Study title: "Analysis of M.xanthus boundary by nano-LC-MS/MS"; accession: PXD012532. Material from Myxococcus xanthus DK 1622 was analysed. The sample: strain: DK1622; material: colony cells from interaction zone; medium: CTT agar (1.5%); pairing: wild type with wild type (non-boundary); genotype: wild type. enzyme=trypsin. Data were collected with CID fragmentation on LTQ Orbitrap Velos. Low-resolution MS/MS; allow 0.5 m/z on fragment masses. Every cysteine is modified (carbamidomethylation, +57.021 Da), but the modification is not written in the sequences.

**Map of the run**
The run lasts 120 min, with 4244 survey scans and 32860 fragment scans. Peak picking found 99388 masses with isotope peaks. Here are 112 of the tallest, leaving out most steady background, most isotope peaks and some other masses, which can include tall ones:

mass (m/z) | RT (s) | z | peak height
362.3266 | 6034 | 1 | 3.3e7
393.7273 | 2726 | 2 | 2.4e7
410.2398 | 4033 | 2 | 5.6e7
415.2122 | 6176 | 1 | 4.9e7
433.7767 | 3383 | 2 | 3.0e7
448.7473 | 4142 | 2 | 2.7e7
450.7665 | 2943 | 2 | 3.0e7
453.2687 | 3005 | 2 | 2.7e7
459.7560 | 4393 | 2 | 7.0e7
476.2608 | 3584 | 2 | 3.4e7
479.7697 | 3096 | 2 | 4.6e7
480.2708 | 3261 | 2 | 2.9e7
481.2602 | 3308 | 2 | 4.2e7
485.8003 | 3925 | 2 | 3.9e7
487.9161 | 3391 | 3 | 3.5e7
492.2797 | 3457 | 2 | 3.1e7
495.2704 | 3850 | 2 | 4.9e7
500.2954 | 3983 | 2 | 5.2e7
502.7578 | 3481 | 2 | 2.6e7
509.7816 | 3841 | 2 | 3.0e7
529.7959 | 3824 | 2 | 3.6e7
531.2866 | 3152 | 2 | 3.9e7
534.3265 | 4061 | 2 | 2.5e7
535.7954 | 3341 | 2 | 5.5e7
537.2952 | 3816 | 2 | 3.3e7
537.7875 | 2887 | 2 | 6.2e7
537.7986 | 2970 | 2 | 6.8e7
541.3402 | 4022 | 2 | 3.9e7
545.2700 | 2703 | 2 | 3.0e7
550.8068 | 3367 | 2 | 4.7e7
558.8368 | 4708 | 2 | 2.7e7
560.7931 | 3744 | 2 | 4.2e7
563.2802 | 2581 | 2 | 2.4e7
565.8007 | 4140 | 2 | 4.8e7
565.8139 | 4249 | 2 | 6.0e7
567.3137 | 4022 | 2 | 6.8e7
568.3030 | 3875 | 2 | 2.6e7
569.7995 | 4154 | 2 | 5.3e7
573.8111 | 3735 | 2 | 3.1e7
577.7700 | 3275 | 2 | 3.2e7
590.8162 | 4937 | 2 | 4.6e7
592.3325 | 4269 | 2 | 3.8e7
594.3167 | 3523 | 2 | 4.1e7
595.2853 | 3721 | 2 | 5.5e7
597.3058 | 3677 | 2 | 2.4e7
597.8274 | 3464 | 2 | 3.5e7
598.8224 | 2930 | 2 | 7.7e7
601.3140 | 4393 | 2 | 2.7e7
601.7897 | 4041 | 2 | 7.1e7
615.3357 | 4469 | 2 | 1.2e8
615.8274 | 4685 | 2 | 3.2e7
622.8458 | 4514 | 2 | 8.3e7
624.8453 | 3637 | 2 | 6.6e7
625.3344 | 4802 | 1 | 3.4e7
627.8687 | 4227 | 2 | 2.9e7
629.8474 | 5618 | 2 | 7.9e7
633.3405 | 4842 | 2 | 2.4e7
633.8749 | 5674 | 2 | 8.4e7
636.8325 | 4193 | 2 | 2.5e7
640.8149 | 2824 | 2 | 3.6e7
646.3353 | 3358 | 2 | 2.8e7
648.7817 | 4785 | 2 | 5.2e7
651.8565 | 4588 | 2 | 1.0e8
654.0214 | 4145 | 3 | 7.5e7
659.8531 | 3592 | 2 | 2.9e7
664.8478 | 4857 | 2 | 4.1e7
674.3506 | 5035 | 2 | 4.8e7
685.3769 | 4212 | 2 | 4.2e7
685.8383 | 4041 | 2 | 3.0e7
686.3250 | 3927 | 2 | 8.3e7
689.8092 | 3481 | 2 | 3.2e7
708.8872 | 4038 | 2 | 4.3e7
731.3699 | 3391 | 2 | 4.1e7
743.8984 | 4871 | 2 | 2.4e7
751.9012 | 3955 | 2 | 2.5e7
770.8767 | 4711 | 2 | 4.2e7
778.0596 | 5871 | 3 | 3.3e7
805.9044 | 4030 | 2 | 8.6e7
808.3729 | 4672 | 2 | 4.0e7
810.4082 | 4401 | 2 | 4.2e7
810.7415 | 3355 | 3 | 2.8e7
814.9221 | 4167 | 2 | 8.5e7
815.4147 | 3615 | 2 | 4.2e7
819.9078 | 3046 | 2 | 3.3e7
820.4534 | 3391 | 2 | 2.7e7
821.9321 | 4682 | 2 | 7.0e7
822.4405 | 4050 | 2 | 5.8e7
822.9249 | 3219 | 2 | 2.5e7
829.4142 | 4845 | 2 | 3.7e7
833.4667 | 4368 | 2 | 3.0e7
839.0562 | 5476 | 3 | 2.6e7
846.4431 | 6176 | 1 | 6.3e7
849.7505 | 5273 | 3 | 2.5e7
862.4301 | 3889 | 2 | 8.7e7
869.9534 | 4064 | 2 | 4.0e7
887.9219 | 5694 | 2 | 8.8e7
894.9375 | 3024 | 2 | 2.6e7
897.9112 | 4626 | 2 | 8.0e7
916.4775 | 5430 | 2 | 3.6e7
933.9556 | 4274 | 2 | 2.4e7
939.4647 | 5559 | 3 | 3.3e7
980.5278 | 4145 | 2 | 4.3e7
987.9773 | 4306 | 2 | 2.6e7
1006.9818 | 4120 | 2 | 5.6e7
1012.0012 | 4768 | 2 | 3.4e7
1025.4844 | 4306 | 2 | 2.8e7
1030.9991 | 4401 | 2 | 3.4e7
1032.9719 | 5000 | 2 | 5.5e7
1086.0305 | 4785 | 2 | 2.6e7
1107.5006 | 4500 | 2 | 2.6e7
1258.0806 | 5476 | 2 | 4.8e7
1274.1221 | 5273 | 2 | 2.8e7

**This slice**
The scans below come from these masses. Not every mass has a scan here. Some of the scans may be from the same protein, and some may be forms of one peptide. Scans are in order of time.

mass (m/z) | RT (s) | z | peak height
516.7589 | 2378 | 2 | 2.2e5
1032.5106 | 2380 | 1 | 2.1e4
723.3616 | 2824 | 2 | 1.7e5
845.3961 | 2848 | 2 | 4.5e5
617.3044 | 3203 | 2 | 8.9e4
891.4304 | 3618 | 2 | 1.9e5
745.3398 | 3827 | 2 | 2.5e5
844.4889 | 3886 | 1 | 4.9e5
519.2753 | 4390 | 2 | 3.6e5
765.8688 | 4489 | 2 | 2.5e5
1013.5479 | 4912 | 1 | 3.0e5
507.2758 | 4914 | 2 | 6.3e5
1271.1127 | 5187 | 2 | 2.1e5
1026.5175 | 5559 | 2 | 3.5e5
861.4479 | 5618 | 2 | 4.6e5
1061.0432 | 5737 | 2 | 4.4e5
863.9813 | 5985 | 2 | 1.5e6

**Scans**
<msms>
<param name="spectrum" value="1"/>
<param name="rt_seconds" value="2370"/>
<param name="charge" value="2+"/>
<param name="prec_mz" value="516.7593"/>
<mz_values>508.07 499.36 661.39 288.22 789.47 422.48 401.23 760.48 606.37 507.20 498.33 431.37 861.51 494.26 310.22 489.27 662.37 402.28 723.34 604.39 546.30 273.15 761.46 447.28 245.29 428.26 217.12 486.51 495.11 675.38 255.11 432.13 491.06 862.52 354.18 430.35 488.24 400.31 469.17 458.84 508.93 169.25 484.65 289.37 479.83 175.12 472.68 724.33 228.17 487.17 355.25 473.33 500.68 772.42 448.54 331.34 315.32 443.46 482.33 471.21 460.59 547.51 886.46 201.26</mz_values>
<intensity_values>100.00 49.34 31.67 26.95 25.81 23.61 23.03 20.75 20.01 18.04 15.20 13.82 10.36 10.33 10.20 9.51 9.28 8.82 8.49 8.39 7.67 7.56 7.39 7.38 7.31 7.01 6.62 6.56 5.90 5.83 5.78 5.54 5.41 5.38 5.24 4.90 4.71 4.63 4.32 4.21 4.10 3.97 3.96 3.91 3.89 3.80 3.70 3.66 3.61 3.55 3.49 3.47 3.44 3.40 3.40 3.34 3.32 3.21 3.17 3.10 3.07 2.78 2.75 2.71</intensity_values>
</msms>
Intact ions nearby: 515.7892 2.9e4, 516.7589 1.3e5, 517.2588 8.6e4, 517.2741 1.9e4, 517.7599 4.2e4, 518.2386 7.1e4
Assignment: GNTVDVHYK
How sure: 99%
Fragment annotation:
255.11 → b3-H2O
273.15 → b3
310.22 → y2
354.18 → b4-H2O
422.48 → y7-H2O^2
431.37 → y7^2
447.28 → y3
469.17 → b5-H2O
487.17 → b5
508.07 → p-H2O^2
546.30 → y4
661.39 → y5
662.37 → y5 isotope
723.34 → b7
724.33 → b7 isotope
760.48 → y6
761.46 → y6 isotope
861.51 → y7
862.52 → y7 isotope
886.46 → b8

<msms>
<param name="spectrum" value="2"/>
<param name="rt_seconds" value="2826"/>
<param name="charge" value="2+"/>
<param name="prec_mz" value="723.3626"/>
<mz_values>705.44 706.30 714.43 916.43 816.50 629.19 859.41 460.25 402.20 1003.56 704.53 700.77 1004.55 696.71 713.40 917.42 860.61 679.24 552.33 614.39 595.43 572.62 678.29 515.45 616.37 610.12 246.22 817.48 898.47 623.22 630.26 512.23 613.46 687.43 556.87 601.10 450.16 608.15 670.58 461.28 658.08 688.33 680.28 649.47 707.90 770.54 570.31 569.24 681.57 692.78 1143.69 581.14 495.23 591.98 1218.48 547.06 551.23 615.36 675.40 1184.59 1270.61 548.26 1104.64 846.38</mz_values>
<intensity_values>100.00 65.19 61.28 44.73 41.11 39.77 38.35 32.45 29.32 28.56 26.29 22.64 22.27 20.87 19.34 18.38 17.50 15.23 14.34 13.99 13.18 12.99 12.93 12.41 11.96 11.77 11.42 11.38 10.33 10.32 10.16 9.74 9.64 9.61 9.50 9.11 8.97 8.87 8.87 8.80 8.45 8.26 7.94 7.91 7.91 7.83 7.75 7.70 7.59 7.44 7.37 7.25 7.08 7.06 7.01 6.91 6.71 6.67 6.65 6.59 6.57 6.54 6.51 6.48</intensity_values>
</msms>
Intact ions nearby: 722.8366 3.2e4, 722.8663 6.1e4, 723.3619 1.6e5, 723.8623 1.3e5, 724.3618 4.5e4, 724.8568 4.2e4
Assignment: LNGGTSGPSCIGVAR
How sure: 99%
Fragment annotation:
246.22 → y2
402.20 → y4
512.23 → b6-H2O
515.45 → y5
569.24 → b7-H2O
570.31 → b7-NH3
675.40 → y6
714.43 → p-H2O^2
859.41 → y8
860.61 → y8 isotope
898.47 → y9-H2O
916.43 → y9
917.42 → y9 isotope
1003.56 → y10
1004.55 → y10 isotope
1104.64 → y11
1218.48 → y13

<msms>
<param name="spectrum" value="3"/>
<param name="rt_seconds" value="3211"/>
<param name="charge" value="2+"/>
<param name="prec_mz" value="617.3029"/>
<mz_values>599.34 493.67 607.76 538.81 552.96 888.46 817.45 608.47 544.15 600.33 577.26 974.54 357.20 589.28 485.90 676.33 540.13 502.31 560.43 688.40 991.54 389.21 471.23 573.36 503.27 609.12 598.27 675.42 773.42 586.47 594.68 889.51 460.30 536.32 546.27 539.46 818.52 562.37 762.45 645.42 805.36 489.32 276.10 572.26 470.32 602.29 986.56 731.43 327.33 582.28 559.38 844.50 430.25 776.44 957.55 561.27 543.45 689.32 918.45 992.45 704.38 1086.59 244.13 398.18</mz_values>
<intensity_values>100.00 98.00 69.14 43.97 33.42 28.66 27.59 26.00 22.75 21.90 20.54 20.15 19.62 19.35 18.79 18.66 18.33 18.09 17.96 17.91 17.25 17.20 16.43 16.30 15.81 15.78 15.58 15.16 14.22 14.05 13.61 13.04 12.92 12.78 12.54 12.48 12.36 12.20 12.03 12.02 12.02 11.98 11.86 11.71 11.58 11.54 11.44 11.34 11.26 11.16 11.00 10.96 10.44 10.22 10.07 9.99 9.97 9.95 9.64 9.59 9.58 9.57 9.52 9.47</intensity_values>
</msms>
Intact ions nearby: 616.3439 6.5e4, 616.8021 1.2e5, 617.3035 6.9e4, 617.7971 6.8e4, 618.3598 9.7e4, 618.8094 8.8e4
Assignment: GASEAEDLALEK at M+1
How sure: 99%
Fragment annotation:
276.10 → y2
389.21 → y3
398.18 → b5-H2O
460.30 → y4
552.96 → y10^2
573.36 → y5
607.76 → p-H2O^2
688.40 → y6
689.32 → y6 isotope
773.42 → b8
817.45 → y7
818.52 → y7 isotope
844.50 → b9
888.46 → y8
889.51 → y8 isotope
957.55 → b10
1086.59 → b11

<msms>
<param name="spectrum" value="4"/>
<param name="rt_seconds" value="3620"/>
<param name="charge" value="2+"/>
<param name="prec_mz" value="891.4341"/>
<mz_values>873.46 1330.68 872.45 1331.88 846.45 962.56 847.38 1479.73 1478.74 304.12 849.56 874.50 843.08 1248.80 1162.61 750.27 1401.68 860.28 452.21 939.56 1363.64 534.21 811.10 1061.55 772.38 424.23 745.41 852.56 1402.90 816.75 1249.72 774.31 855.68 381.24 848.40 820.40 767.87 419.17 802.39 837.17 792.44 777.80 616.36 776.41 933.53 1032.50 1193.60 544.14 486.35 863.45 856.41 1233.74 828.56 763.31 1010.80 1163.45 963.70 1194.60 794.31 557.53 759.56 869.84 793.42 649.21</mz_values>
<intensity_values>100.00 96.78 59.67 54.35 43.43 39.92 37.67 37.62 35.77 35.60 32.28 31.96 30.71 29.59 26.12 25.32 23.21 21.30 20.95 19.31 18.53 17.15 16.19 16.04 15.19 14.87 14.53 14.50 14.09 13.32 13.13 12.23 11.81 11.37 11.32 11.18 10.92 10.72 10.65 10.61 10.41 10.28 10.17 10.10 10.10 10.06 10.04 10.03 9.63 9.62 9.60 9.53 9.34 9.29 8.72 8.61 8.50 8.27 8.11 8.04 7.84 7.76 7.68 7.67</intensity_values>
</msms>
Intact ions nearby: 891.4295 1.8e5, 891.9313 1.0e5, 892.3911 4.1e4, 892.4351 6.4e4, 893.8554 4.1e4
Assignment: PPGEAPATVLVTDDDER
How sure: 99%
Fragment annotation:
304.12 → y2
381.24 → b4
419.17 → y3
424.23 → a5
452.21 → b5
534.21 → y4
649.21 → y5
750.27 → y6
792.44 → a9
794.31 → y15^2
802.39 → b9-H2O
820.40 → b9
843.08 → y16^2
849.56 → y7
933.53 → b10
962.56 → y8
963.70 → y8 isotope
1032.50 → b11
1061.55 → y9
1162.61 → y10
1163.45 → y10 isotope
1233.74 → y11
1248.80 → b13
1249.72 → b13 isotope
1330.68 → y12
1363.64 → b14
1401.68 → y13
1478.74 → b15
1479.73 → b15 isotope

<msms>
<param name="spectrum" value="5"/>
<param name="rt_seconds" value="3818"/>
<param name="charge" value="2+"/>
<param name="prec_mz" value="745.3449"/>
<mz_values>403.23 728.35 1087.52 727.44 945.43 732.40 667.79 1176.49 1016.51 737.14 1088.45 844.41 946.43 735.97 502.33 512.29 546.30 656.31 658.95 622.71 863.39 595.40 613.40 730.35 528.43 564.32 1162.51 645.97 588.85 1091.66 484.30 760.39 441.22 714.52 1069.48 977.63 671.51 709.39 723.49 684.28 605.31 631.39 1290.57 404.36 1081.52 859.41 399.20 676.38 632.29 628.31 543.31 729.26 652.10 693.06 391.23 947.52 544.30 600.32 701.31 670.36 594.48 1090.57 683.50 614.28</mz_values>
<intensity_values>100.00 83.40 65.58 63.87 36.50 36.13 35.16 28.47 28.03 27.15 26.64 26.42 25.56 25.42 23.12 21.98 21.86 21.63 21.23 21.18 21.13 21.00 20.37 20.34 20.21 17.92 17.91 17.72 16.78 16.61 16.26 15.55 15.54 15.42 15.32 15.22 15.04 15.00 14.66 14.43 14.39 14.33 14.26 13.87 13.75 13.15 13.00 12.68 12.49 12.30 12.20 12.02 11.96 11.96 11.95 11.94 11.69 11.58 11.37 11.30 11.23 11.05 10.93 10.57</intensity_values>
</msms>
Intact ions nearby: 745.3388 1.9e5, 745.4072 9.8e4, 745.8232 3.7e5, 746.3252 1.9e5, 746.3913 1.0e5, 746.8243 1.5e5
Assignment: AQQTDWEEVPMR
How sure: 99%
Fragment annotation:
403.23 → y3
404.36 → y3 isotope
484.30 → y4-H2O
502.33 → y4
544.30 → b5
631.39 → y5
645.97 → y10^2
730.35 → b6
760.39 → y6
859.41 → b7
946.43 → y7
947.52 → y7 isotope
1069.48 → b9-H2O
1087.52 → b9
1088.45 → b9 isotope
1162.51 → y9
1290.57 → y10

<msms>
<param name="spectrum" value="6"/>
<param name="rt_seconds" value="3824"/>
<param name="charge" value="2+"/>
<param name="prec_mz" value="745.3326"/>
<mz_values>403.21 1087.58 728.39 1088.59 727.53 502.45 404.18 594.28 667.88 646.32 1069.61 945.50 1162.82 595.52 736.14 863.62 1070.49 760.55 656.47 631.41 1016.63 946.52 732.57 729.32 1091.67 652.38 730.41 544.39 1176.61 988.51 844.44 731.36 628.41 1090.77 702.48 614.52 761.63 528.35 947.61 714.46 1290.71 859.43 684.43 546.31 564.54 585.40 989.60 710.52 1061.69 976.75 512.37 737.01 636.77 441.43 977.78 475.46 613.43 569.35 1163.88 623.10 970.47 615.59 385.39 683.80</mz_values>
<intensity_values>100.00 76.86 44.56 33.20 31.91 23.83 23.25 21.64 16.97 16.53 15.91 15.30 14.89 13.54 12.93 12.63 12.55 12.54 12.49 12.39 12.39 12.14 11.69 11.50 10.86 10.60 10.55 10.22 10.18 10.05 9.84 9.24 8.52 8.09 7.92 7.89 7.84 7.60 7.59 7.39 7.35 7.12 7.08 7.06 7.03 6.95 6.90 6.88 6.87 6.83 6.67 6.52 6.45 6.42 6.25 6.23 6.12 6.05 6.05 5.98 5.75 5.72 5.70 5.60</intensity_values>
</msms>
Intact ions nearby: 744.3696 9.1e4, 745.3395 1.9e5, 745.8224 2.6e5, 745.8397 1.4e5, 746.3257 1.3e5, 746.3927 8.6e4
The same precursor as scan 5 and at about the same time. Recurring here: that scan's b7, b9, y3, y4, y5, y6, y9 and y10.
Assignment: AQQTDWEEVPMR
How sure: 90%
Fragment annotation:
385.39 → y3-H2O
403.21 → y3
404.18 → y3 isotope
502.45 → y4
544.39 → b5
613.43 → y5-H2O
614.52 → y5-NH3
631.41 → y5
702.48 → a6
760.55 → y6
761.63 → y6 isotope
859.43 → b7
970.47 → b8-H2O
988.51 → b8
989.60 → b8 isotope
1061.69 → y8
1069.61 → b9-H2O
1070.49 → b9-H2O isotope
1087.58 → b9
1088.59 → b9 isotope
1162.82 → y9
1163.88 → y9 isotope
1290.71 → y10

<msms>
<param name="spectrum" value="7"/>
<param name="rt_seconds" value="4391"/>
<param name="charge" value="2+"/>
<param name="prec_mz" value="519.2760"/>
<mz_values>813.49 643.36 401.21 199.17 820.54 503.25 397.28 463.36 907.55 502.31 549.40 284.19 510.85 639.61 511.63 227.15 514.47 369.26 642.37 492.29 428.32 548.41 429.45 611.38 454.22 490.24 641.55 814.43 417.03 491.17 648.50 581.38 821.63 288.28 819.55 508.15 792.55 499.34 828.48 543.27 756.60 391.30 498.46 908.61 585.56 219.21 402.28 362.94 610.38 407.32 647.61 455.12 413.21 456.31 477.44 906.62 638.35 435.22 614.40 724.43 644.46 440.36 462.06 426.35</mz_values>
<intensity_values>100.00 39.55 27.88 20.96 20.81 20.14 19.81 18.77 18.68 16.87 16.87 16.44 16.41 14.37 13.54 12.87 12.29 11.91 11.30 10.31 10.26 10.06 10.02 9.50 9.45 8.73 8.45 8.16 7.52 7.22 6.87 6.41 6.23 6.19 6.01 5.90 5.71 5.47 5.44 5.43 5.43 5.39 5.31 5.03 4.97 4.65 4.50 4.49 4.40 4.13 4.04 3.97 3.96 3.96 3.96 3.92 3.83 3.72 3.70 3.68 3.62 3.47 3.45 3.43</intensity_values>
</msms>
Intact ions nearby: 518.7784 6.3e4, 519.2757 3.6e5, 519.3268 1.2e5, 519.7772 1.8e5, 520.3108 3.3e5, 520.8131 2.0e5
Assignment: MSGDVFIIR
How sure: 90%
Fragment annotation:
219.21 → b2
288.28 → y2
391.30 → b4
401.21 → y3
402.28 → y3 isotope
490.24 → b5
548.41 → y4
819.55 → y7
906.62 → y8

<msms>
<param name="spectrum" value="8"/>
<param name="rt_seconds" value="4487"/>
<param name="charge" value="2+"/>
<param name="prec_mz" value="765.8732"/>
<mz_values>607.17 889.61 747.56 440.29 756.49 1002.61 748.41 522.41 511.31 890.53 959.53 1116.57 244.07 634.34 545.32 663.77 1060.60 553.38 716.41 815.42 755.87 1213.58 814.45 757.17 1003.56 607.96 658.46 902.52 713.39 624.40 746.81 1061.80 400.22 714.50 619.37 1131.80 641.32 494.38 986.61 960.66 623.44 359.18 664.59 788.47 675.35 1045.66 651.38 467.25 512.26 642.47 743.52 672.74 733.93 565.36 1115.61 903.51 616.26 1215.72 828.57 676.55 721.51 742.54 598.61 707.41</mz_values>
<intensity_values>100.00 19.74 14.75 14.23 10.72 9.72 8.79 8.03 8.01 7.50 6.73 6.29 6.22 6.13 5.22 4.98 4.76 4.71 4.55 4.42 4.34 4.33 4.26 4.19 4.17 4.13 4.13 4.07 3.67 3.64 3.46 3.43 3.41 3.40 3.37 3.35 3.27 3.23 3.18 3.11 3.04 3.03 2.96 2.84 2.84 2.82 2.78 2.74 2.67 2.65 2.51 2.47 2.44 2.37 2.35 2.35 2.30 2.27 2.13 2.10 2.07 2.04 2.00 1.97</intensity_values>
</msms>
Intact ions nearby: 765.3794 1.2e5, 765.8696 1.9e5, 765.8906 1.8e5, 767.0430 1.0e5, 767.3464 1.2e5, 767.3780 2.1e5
Assignment: no reliable match

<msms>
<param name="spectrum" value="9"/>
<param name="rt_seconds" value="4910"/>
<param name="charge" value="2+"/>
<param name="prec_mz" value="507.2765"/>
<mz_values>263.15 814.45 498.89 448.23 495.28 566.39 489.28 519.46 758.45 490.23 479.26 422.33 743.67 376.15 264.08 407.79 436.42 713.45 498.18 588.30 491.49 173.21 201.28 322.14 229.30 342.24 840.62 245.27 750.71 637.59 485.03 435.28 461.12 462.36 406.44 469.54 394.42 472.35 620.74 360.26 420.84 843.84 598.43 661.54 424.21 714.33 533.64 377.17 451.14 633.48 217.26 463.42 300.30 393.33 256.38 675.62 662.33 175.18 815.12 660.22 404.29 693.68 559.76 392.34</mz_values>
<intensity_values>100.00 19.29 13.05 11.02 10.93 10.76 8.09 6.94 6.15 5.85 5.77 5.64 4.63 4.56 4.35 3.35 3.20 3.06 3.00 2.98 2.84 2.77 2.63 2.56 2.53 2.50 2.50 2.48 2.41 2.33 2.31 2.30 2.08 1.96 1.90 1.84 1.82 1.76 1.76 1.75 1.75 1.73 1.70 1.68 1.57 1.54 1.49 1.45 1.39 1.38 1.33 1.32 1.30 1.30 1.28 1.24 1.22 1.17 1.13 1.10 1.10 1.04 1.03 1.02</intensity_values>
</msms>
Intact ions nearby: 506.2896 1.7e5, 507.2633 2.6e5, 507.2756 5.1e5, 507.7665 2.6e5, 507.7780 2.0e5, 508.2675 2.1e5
Assignment: AALPAAAALGGM
How sure: 99%
Fragment annotation:
448.23 → y5
495.28 → b6
566.39 → b7
758.45 → y9

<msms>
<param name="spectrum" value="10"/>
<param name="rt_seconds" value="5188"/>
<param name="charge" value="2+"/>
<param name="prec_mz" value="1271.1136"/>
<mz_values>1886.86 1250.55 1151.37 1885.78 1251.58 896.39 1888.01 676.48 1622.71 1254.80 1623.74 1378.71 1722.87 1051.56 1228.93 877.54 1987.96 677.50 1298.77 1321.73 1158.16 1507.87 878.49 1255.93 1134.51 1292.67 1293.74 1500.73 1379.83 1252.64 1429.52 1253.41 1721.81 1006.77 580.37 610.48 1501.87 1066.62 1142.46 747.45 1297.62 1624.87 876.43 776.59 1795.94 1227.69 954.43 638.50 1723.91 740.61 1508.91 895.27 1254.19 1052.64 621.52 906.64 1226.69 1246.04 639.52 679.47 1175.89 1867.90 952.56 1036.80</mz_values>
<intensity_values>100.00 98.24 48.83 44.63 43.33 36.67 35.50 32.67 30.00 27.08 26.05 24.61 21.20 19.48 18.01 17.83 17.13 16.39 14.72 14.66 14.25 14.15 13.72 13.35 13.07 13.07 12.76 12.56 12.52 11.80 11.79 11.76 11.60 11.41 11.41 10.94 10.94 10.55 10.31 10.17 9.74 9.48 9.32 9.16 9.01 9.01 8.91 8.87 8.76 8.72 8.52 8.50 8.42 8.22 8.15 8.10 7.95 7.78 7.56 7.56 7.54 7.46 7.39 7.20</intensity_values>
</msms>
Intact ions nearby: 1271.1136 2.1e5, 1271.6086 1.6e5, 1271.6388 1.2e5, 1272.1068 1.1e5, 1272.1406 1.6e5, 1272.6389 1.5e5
Assignment: LNLLTTPSTTAMYEEEAPAGEFR
How sure: 90%
Fragment annotation:
638.50 → b6-H2O
676.48 → y6
677.50 → y6 isotope
747.45 → y7
876.43 → y8
1134.51 → y10
1226.69 → b12-H2O
1227.69 → b12-NH3
1297.62 → y11
1867.90 → y17-H2O
1885.78 → y17

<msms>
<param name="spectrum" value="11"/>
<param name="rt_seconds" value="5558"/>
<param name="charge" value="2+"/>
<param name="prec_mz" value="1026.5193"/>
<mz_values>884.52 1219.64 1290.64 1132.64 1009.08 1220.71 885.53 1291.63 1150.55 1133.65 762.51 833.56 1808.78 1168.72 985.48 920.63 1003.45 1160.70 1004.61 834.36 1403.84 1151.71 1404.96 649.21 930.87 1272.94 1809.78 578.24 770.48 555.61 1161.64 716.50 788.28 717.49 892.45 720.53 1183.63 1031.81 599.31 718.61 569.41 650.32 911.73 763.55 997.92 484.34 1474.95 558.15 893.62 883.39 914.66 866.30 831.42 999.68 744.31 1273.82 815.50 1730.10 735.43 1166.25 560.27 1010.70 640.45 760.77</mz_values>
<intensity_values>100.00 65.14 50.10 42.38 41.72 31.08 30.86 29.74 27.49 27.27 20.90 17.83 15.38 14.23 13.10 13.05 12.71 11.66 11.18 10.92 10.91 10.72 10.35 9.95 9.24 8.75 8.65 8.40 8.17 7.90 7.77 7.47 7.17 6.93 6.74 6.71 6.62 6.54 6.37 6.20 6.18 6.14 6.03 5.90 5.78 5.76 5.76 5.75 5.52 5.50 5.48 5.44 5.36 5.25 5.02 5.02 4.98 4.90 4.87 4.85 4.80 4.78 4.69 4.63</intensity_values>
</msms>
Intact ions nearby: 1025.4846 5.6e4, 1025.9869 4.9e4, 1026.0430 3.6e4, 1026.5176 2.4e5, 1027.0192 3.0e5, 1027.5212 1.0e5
Assignment: YDALDALASTFPAGTVSGAPK
How sure: 99%
Fragment annotation:
560.27 → b5-H2O
578.24 → b5
649.21 → b6
716.50 → y8
744.31 → b7-H2O
762.51 → b7
763.55 → b7 isotope
770.48 → y9-NH3
815.50 → b8-H2O
833.56 → b8
884.52 → y10
885.53 → y10 isotope
892.45 → a9
920.63 → b9
1003.45 → b10-H2O
1132.64 → y12
1133.65 → y12 isotope
1150.55 → b11-H2O
1151.71 → b11-H2O isotope
1168.72 → b11
1219.64 → y13
1220.71 → y13 isotope
1290.64 → y14
1291.63 → y14 isotope
1403.84 → y15
1404.96 → y15 isotope
1474.95 → y16
1808.78 → b19
1809.78 → b19 isotope

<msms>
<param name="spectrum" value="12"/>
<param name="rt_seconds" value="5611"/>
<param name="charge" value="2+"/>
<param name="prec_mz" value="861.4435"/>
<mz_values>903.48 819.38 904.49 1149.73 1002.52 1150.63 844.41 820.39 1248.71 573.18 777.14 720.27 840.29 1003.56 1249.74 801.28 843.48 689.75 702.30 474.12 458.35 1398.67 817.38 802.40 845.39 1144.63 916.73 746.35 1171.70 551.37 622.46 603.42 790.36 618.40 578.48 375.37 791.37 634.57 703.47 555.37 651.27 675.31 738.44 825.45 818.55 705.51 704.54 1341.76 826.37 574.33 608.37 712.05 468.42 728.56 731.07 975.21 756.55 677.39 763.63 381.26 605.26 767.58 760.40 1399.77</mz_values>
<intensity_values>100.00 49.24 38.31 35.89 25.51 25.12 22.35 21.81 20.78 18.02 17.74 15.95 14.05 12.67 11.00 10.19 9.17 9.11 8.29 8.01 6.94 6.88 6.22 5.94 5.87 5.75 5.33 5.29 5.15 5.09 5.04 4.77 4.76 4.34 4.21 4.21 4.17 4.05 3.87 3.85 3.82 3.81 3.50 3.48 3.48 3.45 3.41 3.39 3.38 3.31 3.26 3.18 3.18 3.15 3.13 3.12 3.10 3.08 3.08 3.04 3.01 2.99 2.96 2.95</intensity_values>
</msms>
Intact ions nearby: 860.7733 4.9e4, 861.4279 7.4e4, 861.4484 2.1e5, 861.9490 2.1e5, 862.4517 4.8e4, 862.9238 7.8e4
Assignment: DSGDVVFVPALAGLGAPH
How sure: 99%
Fragment annotation:
381.26 → y4
474.12 → b5
551.37 → y6
573.18 → b6
574.33 → b6 isotope
605.26 → y7-NH3
702.30 → b7-H2O
703.47 → b7-H2O isotope
720.27 → b7
760.40 → y16^2
801.28 → b8-H2O
802.40 → b8-H2O isotope
819.38 → b8
820.39 → b8 isotope
903.48 → y10
904.49 → y10 isotope
1002.52 → y11
1003.56 → y11 isotope
1149.73 → y12
1150.63 → y12 isotope
1171.70 → b12
1248.71 → y13
1249.74 → y13 isotope
1341.76 → b14
1398.67 → b15
1399.77 → b15 isotope

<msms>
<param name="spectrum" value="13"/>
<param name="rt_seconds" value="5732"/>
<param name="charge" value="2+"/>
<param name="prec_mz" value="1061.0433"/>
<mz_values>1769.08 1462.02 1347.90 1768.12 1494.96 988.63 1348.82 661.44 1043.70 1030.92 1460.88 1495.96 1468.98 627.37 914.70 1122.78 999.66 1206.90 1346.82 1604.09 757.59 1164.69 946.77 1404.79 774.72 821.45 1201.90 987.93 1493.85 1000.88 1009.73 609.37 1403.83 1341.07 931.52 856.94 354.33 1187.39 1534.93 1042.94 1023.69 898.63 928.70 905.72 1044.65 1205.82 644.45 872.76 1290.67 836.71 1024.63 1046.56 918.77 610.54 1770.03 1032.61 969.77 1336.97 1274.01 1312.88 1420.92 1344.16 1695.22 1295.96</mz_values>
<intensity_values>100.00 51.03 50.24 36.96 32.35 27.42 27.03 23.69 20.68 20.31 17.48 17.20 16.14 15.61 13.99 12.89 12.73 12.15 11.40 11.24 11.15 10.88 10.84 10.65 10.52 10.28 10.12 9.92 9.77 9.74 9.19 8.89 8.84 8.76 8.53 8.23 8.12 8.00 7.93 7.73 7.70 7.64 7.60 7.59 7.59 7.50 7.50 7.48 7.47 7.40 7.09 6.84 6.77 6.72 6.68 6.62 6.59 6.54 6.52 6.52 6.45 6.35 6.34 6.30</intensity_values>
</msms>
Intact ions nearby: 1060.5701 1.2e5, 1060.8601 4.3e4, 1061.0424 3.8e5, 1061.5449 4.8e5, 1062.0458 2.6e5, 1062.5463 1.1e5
Assignment: ANPAPPIGPALGQQGVNIMEF
How sure: 35%
Fragment annotation:
354.33 → b4
644.45 → b7-NH3
661.44 → b7
999.66 → b11
1122.78 → y10
1295.96 → b14-NH3
1312.88 → b14
1403.83 → y13
1460.88 → y14
1468.98 → b16
1768.12 → y17

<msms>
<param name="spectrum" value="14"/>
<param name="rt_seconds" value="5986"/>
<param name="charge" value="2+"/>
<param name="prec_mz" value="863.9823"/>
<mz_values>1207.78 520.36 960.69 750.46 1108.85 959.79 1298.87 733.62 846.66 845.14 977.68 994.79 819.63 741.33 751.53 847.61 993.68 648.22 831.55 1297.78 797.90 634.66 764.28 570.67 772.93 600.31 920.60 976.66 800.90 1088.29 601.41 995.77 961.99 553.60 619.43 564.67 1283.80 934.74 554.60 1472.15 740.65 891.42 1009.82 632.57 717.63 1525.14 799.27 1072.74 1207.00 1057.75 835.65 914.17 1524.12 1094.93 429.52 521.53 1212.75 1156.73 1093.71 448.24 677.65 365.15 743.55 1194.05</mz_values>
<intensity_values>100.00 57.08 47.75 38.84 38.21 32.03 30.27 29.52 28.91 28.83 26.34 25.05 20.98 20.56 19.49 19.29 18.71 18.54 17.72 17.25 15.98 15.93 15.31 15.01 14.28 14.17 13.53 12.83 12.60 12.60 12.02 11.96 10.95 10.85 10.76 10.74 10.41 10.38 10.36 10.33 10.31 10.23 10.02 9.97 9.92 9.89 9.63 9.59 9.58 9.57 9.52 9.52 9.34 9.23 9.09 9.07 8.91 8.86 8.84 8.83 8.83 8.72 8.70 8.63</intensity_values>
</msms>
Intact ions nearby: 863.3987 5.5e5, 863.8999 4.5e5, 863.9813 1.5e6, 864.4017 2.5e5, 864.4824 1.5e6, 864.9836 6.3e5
Assignment: AALPAAAALGGMLVPAGLY
How sure: 85%
Fragment annotation:
520.36 → y5
521.53 → y5 isotope
619.43 → y6 or b8-H2O
750.46 → b9
751.53 → b9 isotope
846.66 → b11-H2O
847.61 → b11-H2O isotope
920.60 → y9
977.68 → y10
1108.85 → b13
1207.78 → b14

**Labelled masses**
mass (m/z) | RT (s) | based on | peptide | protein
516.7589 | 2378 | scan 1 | GNTVDVHYK | Cyclase/dehydrase (Q1D3Z8)
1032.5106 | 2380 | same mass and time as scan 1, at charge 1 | GNTVDVHYK | Cyclase/dehydrase (Q1D3Z8)
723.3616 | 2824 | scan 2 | LNGGTSGPSCIGVAR | Uncharacterized protein (Q1CXW5)
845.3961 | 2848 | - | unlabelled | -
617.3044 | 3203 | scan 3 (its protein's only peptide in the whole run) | GASEAEDLALEK at M+1 | Anthranilate synthase, component I (Q1CZG6) (rests on one peptide)
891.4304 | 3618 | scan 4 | PPGEAPATVLVTDDDER | DNA-binding response regulator, Fis family (Q1CZ18)
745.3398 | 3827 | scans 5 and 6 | AQQTDWEEVPMR | glgE
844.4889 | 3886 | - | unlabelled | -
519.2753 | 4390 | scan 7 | MSGDVFIIR | Uncharacterized protein (Q1CXW5)
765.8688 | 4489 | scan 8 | unlabelled | -
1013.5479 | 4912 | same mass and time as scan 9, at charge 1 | AALPAAAALGGM | nhaA2
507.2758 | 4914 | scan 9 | AALPAAAALGGM | nhaA2
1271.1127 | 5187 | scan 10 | LNLLTTPSTTAMYEEEAPAGEFR | Uncharacterized protein (Q1CXW5)
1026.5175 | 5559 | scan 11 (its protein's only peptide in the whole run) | YDALDALASTFPAGTVSGAPK | Anthranilate synthase, component I (Q1CZG6) (rests on one peptide)
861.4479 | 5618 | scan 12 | DSGDVVFVPALAGLGAPH | glpK
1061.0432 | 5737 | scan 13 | ANPAPPIGPALGQQGVNIMEF (only a guess) | rplK, if the peptide is right
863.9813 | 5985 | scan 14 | AALPAAAALGGMLVPAGLY | nhaA2

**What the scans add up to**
- Scans 2, 7 and 10: 3 peptides of Uncharacterized protein (MXAN_6641, Q1CXW5). These scans cover residues 138-160, 213-227 and 284-292 of its 340 residues.
- Scans 3 and 11: 2 peptides of Anthranilate synthase, component I (MXAN_6072, Q1CZG6). These scans cover residues 317-328 and 389-409 of its 497 residues.
- Scans 9 and 14: 2 peptides of Na(+)/H(+) antiporter NhaA 2 (nhaA2, Q1CZI3). These scans cover residues 120-138 of its 470 residues.